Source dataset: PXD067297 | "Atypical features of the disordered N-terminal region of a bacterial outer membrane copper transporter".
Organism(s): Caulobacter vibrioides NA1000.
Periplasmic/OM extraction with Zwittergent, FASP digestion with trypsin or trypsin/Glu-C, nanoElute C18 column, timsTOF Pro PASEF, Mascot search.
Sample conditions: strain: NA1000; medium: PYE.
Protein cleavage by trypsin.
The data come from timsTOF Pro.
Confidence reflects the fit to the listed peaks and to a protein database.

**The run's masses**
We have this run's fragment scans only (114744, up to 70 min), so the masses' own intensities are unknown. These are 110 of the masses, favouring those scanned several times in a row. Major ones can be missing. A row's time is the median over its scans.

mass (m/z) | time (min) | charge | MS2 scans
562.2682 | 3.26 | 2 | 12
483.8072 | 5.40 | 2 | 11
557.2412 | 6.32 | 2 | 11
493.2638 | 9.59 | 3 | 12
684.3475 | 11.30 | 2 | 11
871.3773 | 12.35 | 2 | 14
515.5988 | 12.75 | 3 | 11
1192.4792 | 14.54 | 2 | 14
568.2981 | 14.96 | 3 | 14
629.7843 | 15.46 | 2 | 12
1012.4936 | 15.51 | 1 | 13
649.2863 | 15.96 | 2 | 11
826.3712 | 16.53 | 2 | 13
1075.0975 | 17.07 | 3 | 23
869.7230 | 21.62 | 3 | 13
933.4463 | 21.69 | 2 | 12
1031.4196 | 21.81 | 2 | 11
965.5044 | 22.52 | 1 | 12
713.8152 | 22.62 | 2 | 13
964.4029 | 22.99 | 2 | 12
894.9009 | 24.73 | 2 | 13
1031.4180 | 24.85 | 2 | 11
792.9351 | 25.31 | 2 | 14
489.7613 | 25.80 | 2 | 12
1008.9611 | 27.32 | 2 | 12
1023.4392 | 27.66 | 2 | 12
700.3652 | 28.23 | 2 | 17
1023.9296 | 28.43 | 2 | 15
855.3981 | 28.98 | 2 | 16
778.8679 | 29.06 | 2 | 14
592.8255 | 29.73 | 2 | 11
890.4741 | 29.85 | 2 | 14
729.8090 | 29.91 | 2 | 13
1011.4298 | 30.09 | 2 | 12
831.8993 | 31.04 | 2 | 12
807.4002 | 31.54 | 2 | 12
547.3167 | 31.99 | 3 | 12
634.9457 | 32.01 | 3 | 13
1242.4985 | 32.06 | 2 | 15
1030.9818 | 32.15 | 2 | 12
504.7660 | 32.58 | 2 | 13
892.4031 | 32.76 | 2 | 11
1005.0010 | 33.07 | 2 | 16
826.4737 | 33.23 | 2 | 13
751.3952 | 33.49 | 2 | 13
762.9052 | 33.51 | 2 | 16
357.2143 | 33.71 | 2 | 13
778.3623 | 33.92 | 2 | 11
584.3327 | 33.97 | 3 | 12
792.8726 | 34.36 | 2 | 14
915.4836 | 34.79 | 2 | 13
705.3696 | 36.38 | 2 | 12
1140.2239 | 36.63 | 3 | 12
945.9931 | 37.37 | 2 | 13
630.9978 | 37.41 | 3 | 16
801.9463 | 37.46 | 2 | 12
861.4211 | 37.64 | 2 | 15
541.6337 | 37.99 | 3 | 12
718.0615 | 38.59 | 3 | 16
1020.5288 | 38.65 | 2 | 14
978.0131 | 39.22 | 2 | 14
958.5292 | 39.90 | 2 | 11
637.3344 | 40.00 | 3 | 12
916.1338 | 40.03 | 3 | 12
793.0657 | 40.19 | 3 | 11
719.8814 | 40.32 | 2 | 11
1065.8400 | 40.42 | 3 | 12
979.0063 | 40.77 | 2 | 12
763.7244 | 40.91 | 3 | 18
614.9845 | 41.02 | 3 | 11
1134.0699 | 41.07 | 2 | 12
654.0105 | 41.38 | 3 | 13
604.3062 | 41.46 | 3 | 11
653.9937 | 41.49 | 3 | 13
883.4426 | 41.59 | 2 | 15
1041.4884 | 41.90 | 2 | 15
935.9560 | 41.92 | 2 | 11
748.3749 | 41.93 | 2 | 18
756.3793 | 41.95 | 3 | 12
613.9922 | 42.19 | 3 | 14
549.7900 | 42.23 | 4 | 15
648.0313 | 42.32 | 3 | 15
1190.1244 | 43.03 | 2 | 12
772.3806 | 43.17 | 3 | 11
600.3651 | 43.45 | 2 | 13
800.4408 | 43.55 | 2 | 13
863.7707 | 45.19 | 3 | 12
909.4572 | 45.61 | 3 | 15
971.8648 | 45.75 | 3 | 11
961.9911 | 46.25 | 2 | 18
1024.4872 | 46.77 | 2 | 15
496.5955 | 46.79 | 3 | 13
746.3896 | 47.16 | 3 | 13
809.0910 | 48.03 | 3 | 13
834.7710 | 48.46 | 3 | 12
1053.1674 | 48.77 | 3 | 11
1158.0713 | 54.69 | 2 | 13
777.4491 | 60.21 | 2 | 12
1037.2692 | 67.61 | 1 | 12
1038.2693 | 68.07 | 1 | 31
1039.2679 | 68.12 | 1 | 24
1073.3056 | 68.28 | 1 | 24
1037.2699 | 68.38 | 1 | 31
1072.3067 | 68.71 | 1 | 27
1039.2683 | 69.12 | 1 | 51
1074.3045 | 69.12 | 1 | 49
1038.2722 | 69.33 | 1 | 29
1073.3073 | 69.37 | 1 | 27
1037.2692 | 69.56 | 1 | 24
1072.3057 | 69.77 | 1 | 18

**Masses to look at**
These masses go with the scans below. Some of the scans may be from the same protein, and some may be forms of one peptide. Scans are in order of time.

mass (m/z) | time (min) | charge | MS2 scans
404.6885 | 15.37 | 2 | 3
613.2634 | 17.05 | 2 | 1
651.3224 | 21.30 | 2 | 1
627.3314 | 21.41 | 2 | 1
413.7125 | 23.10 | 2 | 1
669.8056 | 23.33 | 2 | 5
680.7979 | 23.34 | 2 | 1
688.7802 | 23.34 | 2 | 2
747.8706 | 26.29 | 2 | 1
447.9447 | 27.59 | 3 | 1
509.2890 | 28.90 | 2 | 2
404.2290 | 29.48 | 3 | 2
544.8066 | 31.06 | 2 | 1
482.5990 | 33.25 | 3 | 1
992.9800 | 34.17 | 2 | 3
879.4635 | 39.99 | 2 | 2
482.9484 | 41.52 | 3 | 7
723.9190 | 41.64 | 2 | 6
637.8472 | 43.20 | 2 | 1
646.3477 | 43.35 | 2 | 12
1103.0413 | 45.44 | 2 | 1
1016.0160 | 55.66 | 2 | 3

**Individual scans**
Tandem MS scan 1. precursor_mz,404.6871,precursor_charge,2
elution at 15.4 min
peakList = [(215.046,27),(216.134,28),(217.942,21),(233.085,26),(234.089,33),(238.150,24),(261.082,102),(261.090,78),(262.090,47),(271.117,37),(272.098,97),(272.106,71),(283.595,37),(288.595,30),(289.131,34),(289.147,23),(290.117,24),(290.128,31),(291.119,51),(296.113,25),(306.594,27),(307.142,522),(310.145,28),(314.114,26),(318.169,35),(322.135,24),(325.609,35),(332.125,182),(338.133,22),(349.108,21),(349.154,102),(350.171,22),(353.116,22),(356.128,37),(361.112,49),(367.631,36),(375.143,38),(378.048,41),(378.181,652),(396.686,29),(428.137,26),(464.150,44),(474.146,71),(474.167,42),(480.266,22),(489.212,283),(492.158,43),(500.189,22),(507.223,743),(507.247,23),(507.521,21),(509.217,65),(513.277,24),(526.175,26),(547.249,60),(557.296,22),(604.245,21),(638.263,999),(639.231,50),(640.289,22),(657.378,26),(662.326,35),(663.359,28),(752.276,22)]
Matched peaks:
* 307.142 = y2 +C[+57.0215]K
* 378.181 = y3 +A
* 507.223 = y4 +E
* 638.263 = y5 +M
* 289.131 = y2-H2O
* 290.117 = y2-NH3
* 489.212 = y4-H2O
* 261.090 = int. ME
* 314.114 = int. MEA-H2O
* 332.125 = int. MEA
* 492.158 = int. MEAC[+57.0215]
What it could be: {"GLMEAC[+57.0215]K": 0.95}

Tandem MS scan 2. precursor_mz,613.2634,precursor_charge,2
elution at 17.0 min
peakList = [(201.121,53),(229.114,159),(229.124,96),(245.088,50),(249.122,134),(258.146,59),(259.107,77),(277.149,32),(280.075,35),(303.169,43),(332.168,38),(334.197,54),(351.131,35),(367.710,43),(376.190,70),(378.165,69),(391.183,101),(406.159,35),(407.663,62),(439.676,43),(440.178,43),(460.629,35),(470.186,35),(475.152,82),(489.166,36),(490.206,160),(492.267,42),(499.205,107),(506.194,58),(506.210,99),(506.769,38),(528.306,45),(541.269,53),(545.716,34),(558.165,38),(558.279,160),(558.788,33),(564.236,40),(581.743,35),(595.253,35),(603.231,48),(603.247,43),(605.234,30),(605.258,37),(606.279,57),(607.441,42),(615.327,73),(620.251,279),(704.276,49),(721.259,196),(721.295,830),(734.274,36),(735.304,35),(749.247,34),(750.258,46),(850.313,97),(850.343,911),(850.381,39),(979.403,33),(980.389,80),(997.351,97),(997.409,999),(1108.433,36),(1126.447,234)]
Matched peaks:
* 391.183 = y3 +DEK
* 506.210 = y4 +D
* 620.251 = y5 +N
* 721.295 = y6 +T
* 850.343 = y7 +E
* 997.409 = y8 +F
* 499.205 = y8++
* 1126.447 = y9 +E
* 229.114 = b2 +VE
* 376.190 = b3 +F
* 606.279 = b5 +ET
* 258.146 = y2-H2O
* 603.231 = y5-NH3
* 704.276 = y6-NH3
* 979.403 = y8-H2O
* 980.389 = y8-NH3
* 490.206 = y8-H2O++
* 1108.433 = y9-H2O
* 201.121 = a2
* 378.165 = int. FET
* 406.159 = int. EFE
What it could be: {"VEFETNDDEK": 0.99}

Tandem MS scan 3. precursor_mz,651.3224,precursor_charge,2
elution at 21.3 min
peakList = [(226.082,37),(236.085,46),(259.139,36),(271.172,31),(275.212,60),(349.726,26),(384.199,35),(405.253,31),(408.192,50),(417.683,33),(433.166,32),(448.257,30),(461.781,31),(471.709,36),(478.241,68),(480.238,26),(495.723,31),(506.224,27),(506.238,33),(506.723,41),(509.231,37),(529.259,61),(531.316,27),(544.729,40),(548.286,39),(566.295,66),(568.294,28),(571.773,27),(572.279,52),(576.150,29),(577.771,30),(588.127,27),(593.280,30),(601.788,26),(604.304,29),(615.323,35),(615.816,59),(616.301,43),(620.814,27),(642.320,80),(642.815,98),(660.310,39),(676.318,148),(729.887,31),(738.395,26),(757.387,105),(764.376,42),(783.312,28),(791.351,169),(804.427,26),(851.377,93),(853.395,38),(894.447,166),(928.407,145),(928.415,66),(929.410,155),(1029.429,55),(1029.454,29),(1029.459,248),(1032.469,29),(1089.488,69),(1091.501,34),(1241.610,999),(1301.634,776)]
Matched peaks:
* 275.212 = y2 +KK
* 757.387 = y6
* 894.447 = y7 +H
* 529.259 = y8++ +Y
* 408.192 = b3 +MLY
* 642.320 = parent-H2O++
* 642.815 = parent-NH3++
* 1301.634 = parent
What it could be: {"MLYHYFGDKK": 0.90}

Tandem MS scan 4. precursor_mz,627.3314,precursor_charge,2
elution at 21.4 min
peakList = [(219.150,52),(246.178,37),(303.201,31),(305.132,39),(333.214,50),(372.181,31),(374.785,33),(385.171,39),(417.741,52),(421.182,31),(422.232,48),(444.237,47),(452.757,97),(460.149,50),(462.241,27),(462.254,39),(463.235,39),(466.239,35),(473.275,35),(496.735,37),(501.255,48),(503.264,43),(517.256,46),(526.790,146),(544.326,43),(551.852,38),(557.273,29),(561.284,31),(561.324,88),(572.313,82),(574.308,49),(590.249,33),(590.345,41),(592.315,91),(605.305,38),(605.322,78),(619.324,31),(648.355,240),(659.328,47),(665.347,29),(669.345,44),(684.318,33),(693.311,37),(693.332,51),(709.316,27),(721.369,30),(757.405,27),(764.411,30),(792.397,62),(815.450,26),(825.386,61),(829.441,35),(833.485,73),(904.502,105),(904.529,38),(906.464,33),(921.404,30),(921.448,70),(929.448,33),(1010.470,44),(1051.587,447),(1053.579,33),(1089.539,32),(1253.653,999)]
Matched peaks:
* 246.178 = y2 +VK
* 333.214 = y3 +S
* 462.254 = y4 +E
* 561.324 = y5 +V
* 648.355 = y6 +S
* 833.485 = y7 +K[+57.0215]
* 904.502 = y8 +A
* 452.757 = y8++
* 1051.587 = y9 +F
* 421.182 = b4
* 693.332 = b6 +K[+57.0215]S
* 792.397 = b7 +V
* 921.448 = b8 +E
* 444.237 = y4-H2O
* 815.450 = y7-H2O
* 1089.539 = b10-H2O
* 764.411 = a7
* 1253.653 = parent
What it could be: {"AMFAK[+57.0215]SVESVK": 0.90}

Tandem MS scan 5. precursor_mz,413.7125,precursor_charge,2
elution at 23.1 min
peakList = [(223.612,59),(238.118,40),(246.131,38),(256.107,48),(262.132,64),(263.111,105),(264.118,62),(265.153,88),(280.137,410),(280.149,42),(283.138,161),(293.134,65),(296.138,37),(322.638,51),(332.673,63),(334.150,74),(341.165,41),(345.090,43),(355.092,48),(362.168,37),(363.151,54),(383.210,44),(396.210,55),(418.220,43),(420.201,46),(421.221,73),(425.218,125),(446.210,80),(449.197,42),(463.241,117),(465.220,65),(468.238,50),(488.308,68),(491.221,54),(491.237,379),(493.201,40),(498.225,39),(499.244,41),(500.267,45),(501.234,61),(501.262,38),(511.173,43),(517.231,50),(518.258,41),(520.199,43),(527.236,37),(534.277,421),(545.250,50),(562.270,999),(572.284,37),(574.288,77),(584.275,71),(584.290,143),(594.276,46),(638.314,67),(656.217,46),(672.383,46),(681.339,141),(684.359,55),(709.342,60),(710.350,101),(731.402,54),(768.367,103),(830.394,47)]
Matched peaks:
* 265.153 = y2 +FV
* 280.137 = b3 +AHA
* 491.237 = b5 +PN
* 562.270 = b6 +A
* 709.342 = b7 +F
* 262.132 = b3-H2O
* 545.250 = b6-NH3
* 463.241 = a5
* 534.277 = a6
* 681.339 = a7
* 283.138 = int. APN
What it could be: {"AHAPNAFV": 0.85}

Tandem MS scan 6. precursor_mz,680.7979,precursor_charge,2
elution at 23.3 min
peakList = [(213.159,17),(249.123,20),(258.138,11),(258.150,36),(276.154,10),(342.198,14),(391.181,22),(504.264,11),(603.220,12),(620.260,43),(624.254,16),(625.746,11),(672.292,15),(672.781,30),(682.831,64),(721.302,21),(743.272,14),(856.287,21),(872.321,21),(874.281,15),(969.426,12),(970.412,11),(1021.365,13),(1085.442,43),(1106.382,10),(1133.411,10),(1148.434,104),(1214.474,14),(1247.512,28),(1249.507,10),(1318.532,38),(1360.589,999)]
Against scan 2, this peptide measures about 135.07 Da heavier. The peaks in common include scan 2's y3, y5 and y6.
Matched peaks:
* 276.154 = y2 +EK
* 391.181 = y3 +D
* 620.260 = y5 +ND
* 721.302 = y6 +T
* 872.321 = y7 +E[+21.9819]
* 1148.434 = y9 +EF
* 1247.512 = y10 +V
* 624.254 = y10++
* 213.159 = b2 +IV
* 342.198 = b3 +E
* 970.412 = b8
* 1085.442 = b9 +D
* 1214.474 = b10 +E
* 258.150 = y2-H2O
* 603.220 = y5-NH3
* 672.292 = parent-NH3++
* 1360.589 = parent
What it could be: {"IVEFETNDDEK and a sodium ion in place of a proton (+21.982 Da), position not fixed by the fragments": 0.90}

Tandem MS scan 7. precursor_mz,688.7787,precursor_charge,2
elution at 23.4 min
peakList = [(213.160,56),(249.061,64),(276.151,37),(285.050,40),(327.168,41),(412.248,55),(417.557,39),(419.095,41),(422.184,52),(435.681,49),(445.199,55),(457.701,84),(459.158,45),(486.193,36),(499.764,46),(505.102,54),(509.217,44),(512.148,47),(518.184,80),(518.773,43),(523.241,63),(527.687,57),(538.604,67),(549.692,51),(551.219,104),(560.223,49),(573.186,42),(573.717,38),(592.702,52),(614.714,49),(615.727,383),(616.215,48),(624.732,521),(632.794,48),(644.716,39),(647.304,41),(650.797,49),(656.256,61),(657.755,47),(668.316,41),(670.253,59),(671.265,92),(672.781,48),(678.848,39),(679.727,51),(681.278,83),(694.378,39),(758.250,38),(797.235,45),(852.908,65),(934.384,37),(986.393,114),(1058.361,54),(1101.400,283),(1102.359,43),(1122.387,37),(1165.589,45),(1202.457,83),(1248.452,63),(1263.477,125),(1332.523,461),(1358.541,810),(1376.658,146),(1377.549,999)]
Matched peaks: nothing assigned
What it could be: no reliable match

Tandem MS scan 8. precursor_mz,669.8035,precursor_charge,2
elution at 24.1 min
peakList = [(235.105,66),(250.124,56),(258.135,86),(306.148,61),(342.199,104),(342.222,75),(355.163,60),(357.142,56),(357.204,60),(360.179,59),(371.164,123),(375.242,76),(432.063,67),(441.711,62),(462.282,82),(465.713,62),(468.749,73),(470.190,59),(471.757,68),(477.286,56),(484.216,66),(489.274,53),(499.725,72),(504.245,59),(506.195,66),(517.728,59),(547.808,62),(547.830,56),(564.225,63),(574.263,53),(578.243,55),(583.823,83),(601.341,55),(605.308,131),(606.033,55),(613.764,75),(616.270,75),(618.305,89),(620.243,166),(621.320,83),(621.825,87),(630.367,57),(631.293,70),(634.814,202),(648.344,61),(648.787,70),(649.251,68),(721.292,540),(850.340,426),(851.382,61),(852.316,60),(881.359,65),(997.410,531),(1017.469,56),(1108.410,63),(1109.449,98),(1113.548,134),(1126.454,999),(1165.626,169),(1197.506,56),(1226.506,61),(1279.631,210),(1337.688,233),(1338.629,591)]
Relative to scan 6, the neutral mass is about 21.99 Da lighter. The peaks in common include that scan's b3 and y6. Moved by the same mass: scan 6's y7 to 850.340, y9 to 1126.454.
Matched peaks:
* 620.243 = y5
* 721.292 = y6 +T
* 850.340 = y7 +E
* 997.410 = y8 +F
* 1126.454 = y9 +E
* 342.199 = b3 +IVE
* 489.274 = b4 +F
* 618.305 = b5 +E
* 1109.449 = y9-NH3
What it could be: {"IVEFETNDDEK": 0.99}

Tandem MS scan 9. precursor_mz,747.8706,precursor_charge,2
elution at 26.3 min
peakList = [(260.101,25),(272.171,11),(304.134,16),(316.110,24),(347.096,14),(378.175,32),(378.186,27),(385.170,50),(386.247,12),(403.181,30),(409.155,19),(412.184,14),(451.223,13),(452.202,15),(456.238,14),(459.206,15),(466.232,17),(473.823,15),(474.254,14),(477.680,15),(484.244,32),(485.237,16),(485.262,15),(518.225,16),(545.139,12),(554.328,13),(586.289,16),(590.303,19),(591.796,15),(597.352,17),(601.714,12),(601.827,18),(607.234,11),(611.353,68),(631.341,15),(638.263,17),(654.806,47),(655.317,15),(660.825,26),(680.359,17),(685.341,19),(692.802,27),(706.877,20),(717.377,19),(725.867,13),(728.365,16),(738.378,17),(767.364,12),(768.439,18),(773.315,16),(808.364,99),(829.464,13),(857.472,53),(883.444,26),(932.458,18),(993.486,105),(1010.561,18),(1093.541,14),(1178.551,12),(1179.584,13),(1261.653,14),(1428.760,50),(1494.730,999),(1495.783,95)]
Matched peaks:
* 378.175 = y3 +AC[+57.0215]K
* 638.263 = y5 +ME
* 808.364 = y7 +GL
* 993.486 = y8 +K[+57.0215]
* 1179.584 = y10 +SV
* 590.303 = y10++
* 654.806 = y11++ +E
* 403.181 = b4
* 857.472 = b8
* 385.170 = b4-H2O
* 484.244 = b5-H2O
* 586.289 = b11-NH3++
* 1494.730 = parent
What it could be: {"SVESVK[+57.0215]GLMEAC[+57.0215]K": 0.75}

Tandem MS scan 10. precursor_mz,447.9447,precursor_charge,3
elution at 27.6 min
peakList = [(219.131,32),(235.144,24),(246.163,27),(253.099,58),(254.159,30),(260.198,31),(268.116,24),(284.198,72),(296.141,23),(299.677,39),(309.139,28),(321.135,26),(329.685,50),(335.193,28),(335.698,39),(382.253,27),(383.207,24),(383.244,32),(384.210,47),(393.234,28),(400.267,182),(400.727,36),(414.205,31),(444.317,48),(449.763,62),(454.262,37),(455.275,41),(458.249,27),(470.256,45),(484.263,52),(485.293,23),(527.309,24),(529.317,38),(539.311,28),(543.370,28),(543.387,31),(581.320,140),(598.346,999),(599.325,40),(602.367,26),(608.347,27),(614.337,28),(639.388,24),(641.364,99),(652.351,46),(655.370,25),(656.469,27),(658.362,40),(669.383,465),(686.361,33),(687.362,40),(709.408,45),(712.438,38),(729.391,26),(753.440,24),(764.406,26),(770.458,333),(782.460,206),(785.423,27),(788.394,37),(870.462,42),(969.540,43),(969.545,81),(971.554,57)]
Matched peaks:
* 260.198 = y2 +LK
* 444.317 = y4 +AL
* 543.387 = y5 +V
* 656.469 = y6 +I
* 686.361 = b7
* 449.763 = b9++ +IV
* 969.545 = b10 +A
* 539.311 = b6-H2O
* 658.362 = a7
What it could be: {"TRKGGGEIVALLK": 0.90}

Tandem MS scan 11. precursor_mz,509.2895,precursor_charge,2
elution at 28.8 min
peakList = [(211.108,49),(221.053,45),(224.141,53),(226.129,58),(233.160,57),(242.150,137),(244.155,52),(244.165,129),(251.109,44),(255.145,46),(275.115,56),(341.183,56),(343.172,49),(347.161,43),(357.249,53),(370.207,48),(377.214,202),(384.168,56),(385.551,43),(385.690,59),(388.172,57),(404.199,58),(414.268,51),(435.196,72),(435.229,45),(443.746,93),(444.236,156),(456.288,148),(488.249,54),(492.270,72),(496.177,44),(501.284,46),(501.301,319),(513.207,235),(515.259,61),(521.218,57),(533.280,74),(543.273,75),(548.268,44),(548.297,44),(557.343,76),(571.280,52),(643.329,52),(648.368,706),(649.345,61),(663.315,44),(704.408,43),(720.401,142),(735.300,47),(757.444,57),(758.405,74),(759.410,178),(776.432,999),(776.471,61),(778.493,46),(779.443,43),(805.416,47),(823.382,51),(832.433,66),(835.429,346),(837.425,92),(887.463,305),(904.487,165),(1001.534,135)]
Matched peaks:
* 244.165 = y2 +PK
* 357.249 = y3 +L
* 414.268 = y4 +G
* 501.301 = y5 +S
* 648.368 = y6 +F
* 776.432 = y7 +Q
* 904.487 = y8 +Q
* 242.150 = b2 +LQ
* 370.207 = b3 +Q
* 887.463 = y8-NH3
* 443.746 = y8-H2O++
* 444.236 = y8-NH3++
* 224.141 = b2-H2O
What it could be: {"LQQFSGLPK": 0.99}

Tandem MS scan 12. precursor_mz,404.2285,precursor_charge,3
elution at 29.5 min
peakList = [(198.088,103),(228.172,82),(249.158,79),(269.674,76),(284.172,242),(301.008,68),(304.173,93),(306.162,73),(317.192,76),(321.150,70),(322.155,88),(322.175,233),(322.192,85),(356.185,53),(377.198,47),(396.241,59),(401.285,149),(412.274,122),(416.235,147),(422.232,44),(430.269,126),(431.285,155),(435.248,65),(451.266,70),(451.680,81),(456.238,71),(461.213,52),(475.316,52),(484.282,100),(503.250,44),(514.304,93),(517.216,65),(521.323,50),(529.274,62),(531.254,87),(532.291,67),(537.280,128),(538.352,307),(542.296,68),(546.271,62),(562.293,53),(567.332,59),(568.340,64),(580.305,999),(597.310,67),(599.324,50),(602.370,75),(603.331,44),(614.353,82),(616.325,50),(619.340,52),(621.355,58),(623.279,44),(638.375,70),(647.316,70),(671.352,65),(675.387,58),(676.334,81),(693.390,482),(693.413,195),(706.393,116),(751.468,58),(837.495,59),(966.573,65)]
Matched peaks:
* 317.192 = y3 +AAR
* 430.269 = y4 +I
* 567.332 = y5 +H
* 284.172 = y5++
* 638.375 = y6 +A
* 751.468 = y7 +L
* 621.355 = y6-NH3
What it could be: {"MIGGTLAHIAAR": 0.80}

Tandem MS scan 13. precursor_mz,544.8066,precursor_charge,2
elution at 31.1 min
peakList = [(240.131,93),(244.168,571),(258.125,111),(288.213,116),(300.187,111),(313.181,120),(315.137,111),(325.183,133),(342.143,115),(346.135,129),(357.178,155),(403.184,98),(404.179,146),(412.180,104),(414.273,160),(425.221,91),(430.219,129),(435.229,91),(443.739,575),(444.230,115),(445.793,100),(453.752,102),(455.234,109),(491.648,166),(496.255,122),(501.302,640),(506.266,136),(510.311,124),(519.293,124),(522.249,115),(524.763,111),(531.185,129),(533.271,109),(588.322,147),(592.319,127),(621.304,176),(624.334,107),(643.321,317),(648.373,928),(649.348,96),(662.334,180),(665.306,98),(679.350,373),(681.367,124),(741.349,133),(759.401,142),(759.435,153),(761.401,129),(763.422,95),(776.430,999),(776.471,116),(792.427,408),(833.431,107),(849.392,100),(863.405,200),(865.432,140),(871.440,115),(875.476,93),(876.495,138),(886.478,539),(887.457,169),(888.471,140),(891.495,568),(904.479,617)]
Against scan 11, the neutral mass is about 71.03 Da heavier. The peaks in common include scan 11's y2, y4, y5, y6, y7 and y8.
Matched peaks:
* 244.168 = y2 +PK
* 414.273 = y4 +GL
* 501.302 = y5 +S
* 648.373 = y6 +F
* 776.430 = y7 +Q
* 904.479 = y8 +Q
* 588.322 = b5
* 759.401 = y7-NH3
* 886.478 = y8-H2O
* 887.457 = y8-NH3
* 443.739 = y8-H2O++
* 444.230 = y8-NH3++
What it could be: {"ALQQFSGLPK": 0.99}

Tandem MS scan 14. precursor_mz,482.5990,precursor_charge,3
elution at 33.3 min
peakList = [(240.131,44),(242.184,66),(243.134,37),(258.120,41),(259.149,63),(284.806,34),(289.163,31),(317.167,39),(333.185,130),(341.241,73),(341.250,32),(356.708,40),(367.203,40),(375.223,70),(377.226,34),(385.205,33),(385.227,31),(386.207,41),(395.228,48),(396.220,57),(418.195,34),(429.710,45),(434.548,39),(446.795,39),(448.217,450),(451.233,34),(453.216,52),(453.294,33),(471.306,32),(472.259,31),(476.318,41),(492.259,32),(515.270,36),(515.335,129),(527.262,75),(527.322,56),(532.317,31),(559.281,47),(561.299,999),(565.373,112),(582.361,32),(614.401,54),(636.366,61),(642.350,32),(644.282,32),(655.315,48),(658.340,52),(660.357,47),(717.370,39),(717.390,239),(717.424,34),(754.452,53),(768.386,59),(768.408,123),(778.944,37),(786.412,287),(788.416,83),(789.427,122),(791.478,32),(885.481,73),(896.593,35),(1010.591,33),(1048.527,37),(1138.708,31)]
Matched peaks:
* 333.185 = y3 +SAR
* 448.217 = y4 +D
* 561.299 = y5 +L
* 660.357 = y6 +V
* 717.390 = y7 +G
* 788.416 = y8 +A
* 527.322 = b5
* 786.412 = b8 +MAG
* 885.481 = b9 +V
* 642.350 = y6-H2O
* 386.207 = y8-NH3++
* 451.233 = y9-H2O++
* 240.131 = b2-H2O
* 768.408 = b8-H2O
* 385.205 = b8-NH3++
* 341.250 = int. KVI
What it could be: {"EKVIGMAGVLDSAR": 0.99}

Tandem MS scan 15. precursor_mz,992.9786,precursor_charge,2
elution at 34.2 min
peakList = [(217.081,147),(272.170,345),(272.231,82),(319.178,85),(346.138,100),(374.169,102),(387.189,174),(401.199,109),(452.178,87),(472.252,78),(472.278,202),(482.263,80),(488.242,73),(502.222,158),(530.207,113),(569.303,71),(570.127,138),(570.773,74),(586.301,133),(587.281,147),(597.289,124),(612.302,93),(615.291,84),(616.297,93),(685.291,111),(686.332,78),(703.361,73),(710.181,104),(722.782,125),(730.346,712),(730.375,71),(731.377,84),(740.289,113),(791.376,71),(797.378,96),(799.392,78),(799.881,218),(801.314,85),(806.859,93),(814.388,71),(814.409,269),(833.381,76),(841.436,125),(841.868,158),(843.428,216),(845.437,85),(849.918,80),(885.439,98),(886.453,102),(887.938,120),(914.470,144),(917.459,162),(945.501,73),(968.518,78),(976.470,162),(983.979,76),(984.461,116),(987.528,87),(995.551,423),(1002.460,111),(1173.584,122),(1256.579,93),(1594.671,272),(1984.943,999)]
Matched peaks:
* 272.170 = y2 +PR
* 586.301 = y6
* 730.346 = y8 +GS
* 843.428 = y9 +L
* 914.470 = y10 +A
* 799.881 = y17++
* 217.081 = b2 +TD
* 387.189 = b4 +AV
* 615.291 = b6 +LD
* 686.332 = b7 +A
* 814.388 = b8 +Q
* 885.439 = b9 +A
* 791.376 = y17-NH3++
* 482.263 = b5-H2O
* 597.289 = b6-H2O
* 797.378 = b8-NH3
* 983.979 = parent-H2O++
* 984.461 = parent-NH3++
* 1984.943 = parent
What it could be: {"TDAVLDAQADAALGSADGAPR": 0.99}

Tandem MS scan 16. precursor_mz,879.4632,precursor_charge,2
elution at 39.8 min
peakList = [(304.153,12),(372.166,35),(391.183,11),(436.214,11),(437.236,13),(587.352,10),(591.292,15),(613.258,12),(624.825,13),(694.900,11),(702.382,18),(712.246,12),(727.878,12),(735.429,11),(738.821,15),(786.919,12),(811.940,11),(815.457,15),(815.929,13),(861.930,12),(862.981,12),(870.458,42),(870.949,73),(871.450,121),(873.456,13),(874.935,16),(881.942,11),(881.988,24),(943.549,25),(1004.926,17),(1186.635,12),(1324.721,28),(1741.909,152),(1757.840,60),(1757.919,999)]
Matched peaks:
* 587.352 = y5
* 702.382 = y6 +D
* 815.457 = y7 +L
* 943.549 = y8 +K
* 1186.635 = y10 +QD
* 786.919 = y13++ +WLS
* 372.166 = b3 +QGW
* 727.878 = b13++
* 870.458 = parent-H2O++
* 870.949 = parent-NH3++
* 1757.919 = parent
* 871.450 = parent-NH3++ M+1
What it could be: {"QGWLSQDKLDAIVER": 0.90}

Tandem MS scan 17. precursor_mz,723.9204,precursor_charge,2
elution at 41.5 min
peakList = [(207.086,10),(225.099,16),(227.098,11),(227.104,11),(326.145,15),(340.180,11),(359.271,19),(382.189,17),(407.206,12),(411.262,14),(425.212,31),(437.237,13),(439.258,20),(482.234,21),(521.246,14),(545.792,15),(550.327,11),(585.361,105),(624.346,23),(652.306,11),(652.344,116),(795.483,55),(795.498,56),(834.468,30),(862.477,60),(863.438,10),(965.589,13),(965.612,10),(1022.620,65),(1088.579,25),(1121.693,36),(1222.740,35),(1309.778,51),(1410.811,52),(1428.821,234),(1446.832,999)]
Matched peaks:
* 359.271 = y3 +LVK
* 585.361 = y5 +PE
* 795.498 = y7 +PL
* 965.612 = y9 +GL
* 1022.620 = y10 +G
* 1121.693 = y11 +V
* 1222.740 = y12 +T
* 1309.778 = y13 +S
* 225.099 = b2 +HS
* 326.145 = b3 +T
* 425.212 = b4 +V
* 482.234 = b5 +G
* 652.344 = b7 +GL
* 862.477 = b9 +PL
* 1088.579 = b11 +PE
* 207.086 = b2-H2O
* 407.206 = b4-H2O
* 521.246 = b6-H2O
* 624.346 = a7
* 1446.832 = parent
* 437.237 = int. PLPE
* 439.258 = int. PELV
* 550.327 = int. PLPEL
What it could be: {"HSTVGGLPLPELVK": 0.99}

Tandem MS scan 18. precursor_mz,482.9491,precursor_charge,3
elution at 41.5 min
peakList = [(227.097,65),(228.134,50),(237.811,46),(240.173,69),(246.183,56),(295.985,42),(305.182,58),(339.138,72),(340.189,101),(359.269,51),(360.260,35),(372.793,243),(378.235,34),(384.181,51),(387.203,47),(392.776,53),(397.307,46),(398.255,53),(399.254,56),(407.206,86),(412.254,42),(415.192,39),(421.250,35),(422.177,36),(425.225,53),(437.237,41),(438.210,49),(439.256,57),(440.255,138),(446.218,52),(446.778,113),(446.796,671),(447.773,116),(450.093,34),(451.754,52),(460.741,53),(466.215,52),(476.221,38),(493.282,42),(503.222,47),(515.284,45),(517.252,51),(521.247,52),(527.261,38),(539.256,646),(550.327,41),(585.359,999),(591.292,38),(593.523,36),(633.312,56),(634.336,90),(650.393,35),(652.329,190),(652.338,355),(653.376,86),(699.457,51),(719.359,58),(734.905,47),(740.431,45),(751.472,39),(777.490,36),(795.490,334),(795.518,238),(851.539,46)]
The same neutral mass as scan 17, in a different charge state and at about the same time. Recurring here: that scan's b7, y3, y5 and y7.
Matched peaks:
* 246.183 = y2 +VK
* 359.269 = y3 +L
* 585.359 = y5 +PE
* 795.490 = y7 +PL
* 398.255 = y7++
* 539.256 = b6
* 652.338 = b7 +L
* 777.490 = y7-H2O
* 407.206 = b4-H2O
* 521.247 = b6-H2O
* 634.336 = b7-H2O
* 228.134 = int. GGL
* 437.237 = int. PLPE
* 439.256 = int. PELV
What it could be: {"HSTVGGLPLPELVK": 0.90}

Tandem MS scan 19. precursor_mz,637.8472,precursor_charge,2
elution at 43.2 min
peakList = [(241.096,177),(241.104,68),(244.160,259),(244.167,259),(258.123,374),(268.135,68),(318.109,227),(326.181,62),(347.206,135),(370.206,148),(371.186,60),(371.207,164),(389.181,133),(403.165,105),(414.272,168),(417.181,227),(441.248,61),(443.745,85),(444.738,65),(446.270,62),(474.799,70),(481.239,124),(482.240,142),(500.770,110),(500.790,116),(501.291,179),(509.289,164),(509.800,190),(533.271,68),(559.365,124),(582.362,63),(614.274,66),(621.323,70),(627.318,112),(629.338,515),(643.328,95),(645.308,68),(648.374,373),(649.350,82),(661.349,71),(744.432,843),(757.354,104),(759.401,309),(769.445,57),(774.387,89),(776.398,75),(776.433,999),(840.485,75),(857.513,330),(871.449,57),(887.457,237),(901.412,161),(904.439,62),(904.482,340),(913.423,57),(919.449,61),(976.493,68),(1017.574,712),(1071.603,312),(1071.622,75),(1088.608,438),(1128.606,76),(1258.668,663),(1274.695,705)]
Relative to scan 13, this peptide measures about 186.08 Da heavier. The peaks in common include that scan's y2, y4, y6, y7 and y8. Moved by the same mass: that scan's b5 to 774.387 (b6 here).
Matched peaks:
* 244.167 = y2 +PK
* 414.272 = y4 +GL
* 648.374 = y6 +FS
* 776.433 = y7 +Q
* 904.482 = y8 +Q
* 1017.574 = y9 +L
* 509.289 = y9++
* 1088.608 = y10 +A
* 258.123 = b2 +WA
* 371.207 = b3 +L
* 627.318 = b5 +QQ
* 774.387 = b6 +F
* 1128.606 = b10
* 759.401 = y7-NH3
* 887.457 = y8-NH3
* 443.745 = y8-H2O++
* 500.770 = y9-NH3++
* 1071.603 = y10-NH3
* 482.240 = b4-NH3
* 757.354 = b6-NH3
* 901.412 = b8-NH3
* 629.338 = parent-NH3++
* 1274.695 = parent
* 370.206 = int. LQQ
* 441.248 = int. ALQQ
What it could be: {"WALQQFSGLPK": 0.99}

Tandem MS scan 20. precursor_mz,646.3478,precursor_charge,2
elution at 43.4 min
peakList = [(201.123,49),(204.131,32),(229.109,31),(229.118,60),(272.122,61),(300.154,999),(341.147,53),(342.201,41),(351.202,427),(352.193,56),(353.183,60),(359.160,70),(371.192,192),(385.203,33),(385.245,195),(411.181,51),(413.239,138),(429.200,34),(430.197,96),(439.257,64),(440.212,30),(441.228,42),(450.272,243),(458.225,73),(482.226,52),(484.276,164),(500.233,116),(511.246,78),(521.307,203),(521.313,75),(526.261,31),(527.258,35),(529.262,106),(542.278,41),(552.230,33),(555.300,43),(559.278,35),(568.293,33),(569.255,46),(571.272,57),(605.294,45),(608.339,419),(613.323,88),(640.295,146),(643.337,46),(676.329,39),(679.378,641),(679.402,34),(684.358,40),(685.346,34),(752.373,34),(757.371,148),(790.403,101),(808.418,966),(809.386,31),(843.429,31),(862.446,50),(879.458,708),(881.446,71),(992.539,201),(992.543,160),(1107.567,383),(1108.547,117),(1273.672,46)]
Matched peaks:
* 204.131 = y2 +GK
* 351.202 = y3 +F
* 450.272 = y4 +V
* 521.307 = y5 +A
* 608.339 = y6 +S
* 679.378 = y7 +A
* 808.418 = y8 +E
* 879.458 = y9 +A
* 992.543 = y10 +I
* 1107.567 = y11 +D
* 300.154 = b3 +ALD
* 413.239 = b4 +I
* 484.276 = b5 +A
* 613.323 = b6 +E
* 684.358 = b7 +A
* 790.403 = y8-H2O
* 385.245 = a4
* 201.123 = int. LD-CO
* 229.118 = int. LD
* 272.122 = int. AEA
* 342.201 = int. LDI
* 429.200 = int. DIAE
What it could be: {"ALDIAEASAVFGK": 0.99}

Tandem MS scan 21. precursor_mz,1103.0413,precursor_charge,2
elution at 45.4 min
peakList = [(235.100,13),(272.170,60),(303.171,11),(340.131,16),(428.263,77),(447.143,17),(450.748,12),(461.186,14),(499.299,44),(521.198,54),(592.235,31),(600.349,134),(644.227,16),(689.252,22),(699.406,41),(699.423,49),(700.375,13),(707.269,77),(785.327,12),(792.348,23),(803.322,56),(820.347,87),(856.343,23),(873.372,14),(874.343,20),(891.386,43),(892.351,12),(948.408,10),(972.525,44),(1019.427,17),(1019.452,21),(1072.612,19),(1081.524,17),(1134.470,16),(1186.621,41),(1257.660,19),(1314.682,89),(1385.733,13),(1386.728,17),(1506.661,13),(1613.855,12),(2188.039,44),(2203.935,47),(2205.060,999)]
Matched peaks:
* 272.170 = y2 +PR
* 428.263 = y4 +GV
* 499.299 = y5 +A
* 600.349 = y6 +T
* 699.423 = y7 +V
* 972.525 = y9 +C[+57.0215]I
* 1186.621 = y11 +DV
* 1257.660 = y12 +A
* 1314.682 = y13 +G
* 1385.733 = y14 +A
* 1613.855 = y16 +DI
* 521.198 = b5
* 592.235 = b6 +A
* 707.269 = b7 +D
* 820.347 = b8 +I
* 891.386 = b9 +A
* 948.408 = b10 +G
* 1019.452 = b11 +A
* 1134.470 = b12 +D
* 1506.661 = b15 +VC[+57.0215]I
* 340.131 = b4-H2O
* 689.252 = b7-H2O
* 803.322 = b8-NH3
* 873.372 = b9-H2O
* 874.343 = b9-NH3
* 792.348 = a8
* 2205.060 = parent
* 1386.728 = y14 M+1
What it could be: {"GANDYADIAGADVC[+57.0215]IVTAGVPR": 0.90}

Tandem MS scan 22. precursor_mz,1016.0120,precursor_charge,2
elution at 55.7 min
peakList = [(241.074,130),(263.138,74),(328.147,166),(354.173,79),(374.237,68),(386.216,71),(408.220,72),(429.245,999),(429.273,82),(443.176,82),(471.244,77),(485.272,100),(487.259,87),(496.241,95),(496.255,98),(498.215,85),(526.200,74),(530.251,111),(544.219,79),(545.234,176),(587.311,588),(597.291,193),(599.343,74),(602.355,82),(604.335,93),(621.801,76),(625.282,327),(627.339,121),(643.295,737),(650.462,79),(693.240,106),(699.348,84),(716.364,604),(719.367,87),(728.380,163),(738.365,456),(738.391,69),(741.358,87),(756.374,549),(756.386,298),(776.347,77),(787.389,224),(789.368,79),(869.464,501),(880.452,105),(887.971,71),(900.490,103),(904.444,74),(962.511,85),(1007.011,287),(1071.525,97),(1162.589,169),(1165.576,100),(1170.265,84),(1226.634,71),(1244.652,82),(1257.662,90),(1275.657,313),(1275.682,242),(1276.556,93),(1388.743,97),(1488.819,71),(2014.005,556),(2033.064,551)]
Matched peaks:
* 429.245 = y4
* 587.311 = y6 +GT
* 716.364 = y7 +E
* 787.389 = y8 +A
* 900.490 = y9 +I
* 1162.589 = y11 +FD
* 1275.657 = y12 +L
* 1388.743 = y13 +I
* 544.219 = b5
* 643.295 = b6 +V
* 756.374 = b7 +I
* 869.464 = b8 +L
* 1244.652 = b11 +FDI
* 1257.662 = y12-H2O
* 625.282 = b6-H2O
* 738.365 = b7-H2O
* 1226.634 = b11-H2O
* 728.380 = a7
* 1007.011 = parent-H2O++
What it could be: {"EELGDVILFDIAEGTPQGK": 0.99}

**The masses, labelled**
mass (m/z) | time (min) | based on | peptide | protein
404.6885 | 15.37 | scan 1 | GLMEAC[+57.0215]K | mdh
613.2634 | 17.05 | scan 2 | VEFETNDDEK | mdh
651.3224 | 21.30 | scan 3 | MLYHYFGDKK | TetR-family transcriptional regulator (A0A0H3CAH4)
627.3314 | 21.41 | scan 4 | AMFAK[+57.0215]SVESVK | mdh
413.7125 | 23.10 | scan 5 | AHAPNAFV | mdh
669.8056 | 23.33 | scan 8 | IVEFETNDDEK | mdh
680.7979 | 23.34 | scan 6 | IVEFETNDDEK + a sodium ion in place of a proton (+21.982 Da) (site open) | mdh
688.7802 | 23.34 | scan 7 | unknown | -
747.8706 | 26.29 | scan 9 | SVESVK[+57.0215]GLMEAC[+57.0215]K (uncertain) | mdh, if the peptide is right
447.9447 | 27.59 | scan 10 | TRKGGGEIVALLK | mdh
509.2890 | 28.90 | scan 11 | LQQFSGLPK | mdh
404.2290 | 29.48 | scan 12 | MIGGTLAHIAAR (uncertain) | mdh, if the peptide is right
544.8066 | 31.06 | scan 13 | ALQQFSGLPK | mdh
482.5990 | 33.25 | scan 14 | EKVIGMAGVLDSAR | mdh
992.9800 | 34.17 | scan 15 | TDAVLDAQADAALGSADGAPR | TetR-family transcriptional regulator (A0A0H3CAH4)
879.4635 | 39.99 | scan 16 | QGWLSQDKLDAIVER | mdh
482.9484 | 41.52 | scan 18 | HSTVGGLPLPELVK | mdh
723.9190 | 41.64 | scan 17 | HSTVGGLPLPELVK | mdh
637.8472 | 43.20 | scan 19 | WALQQFSGLPK | mdh
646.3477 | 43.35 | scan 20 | ALDIAEASAVFGK | mdh
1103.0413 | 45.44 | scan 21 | GANDYADIAGADVC[+57.0215]IVTAGVPR | mdh
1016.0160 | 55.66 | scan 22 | EELGDVILFDIAEGTPQGK | mdh

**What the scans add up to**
- Scans 1, 2, 4, 5, 6, 8, 10, 11, 13, 14, 16, 17, 18, 19, 20, 21 and 22: 15 peptides of Malate dehydrogenase (mdh, B8GVT2). These scans cover residues 25-56, 62-83, 109-116, 128-152, 186-227 and 285-313 of its 320 residues. Scans 9 and 12 may belong here too.
- Scans 3 and 15: 2 peptides of TetR-family transcriptional regulator (CCNA_02691, A0A0H3CAH4). These scans cover residues 2-22 and 64-73 of its 230 residues.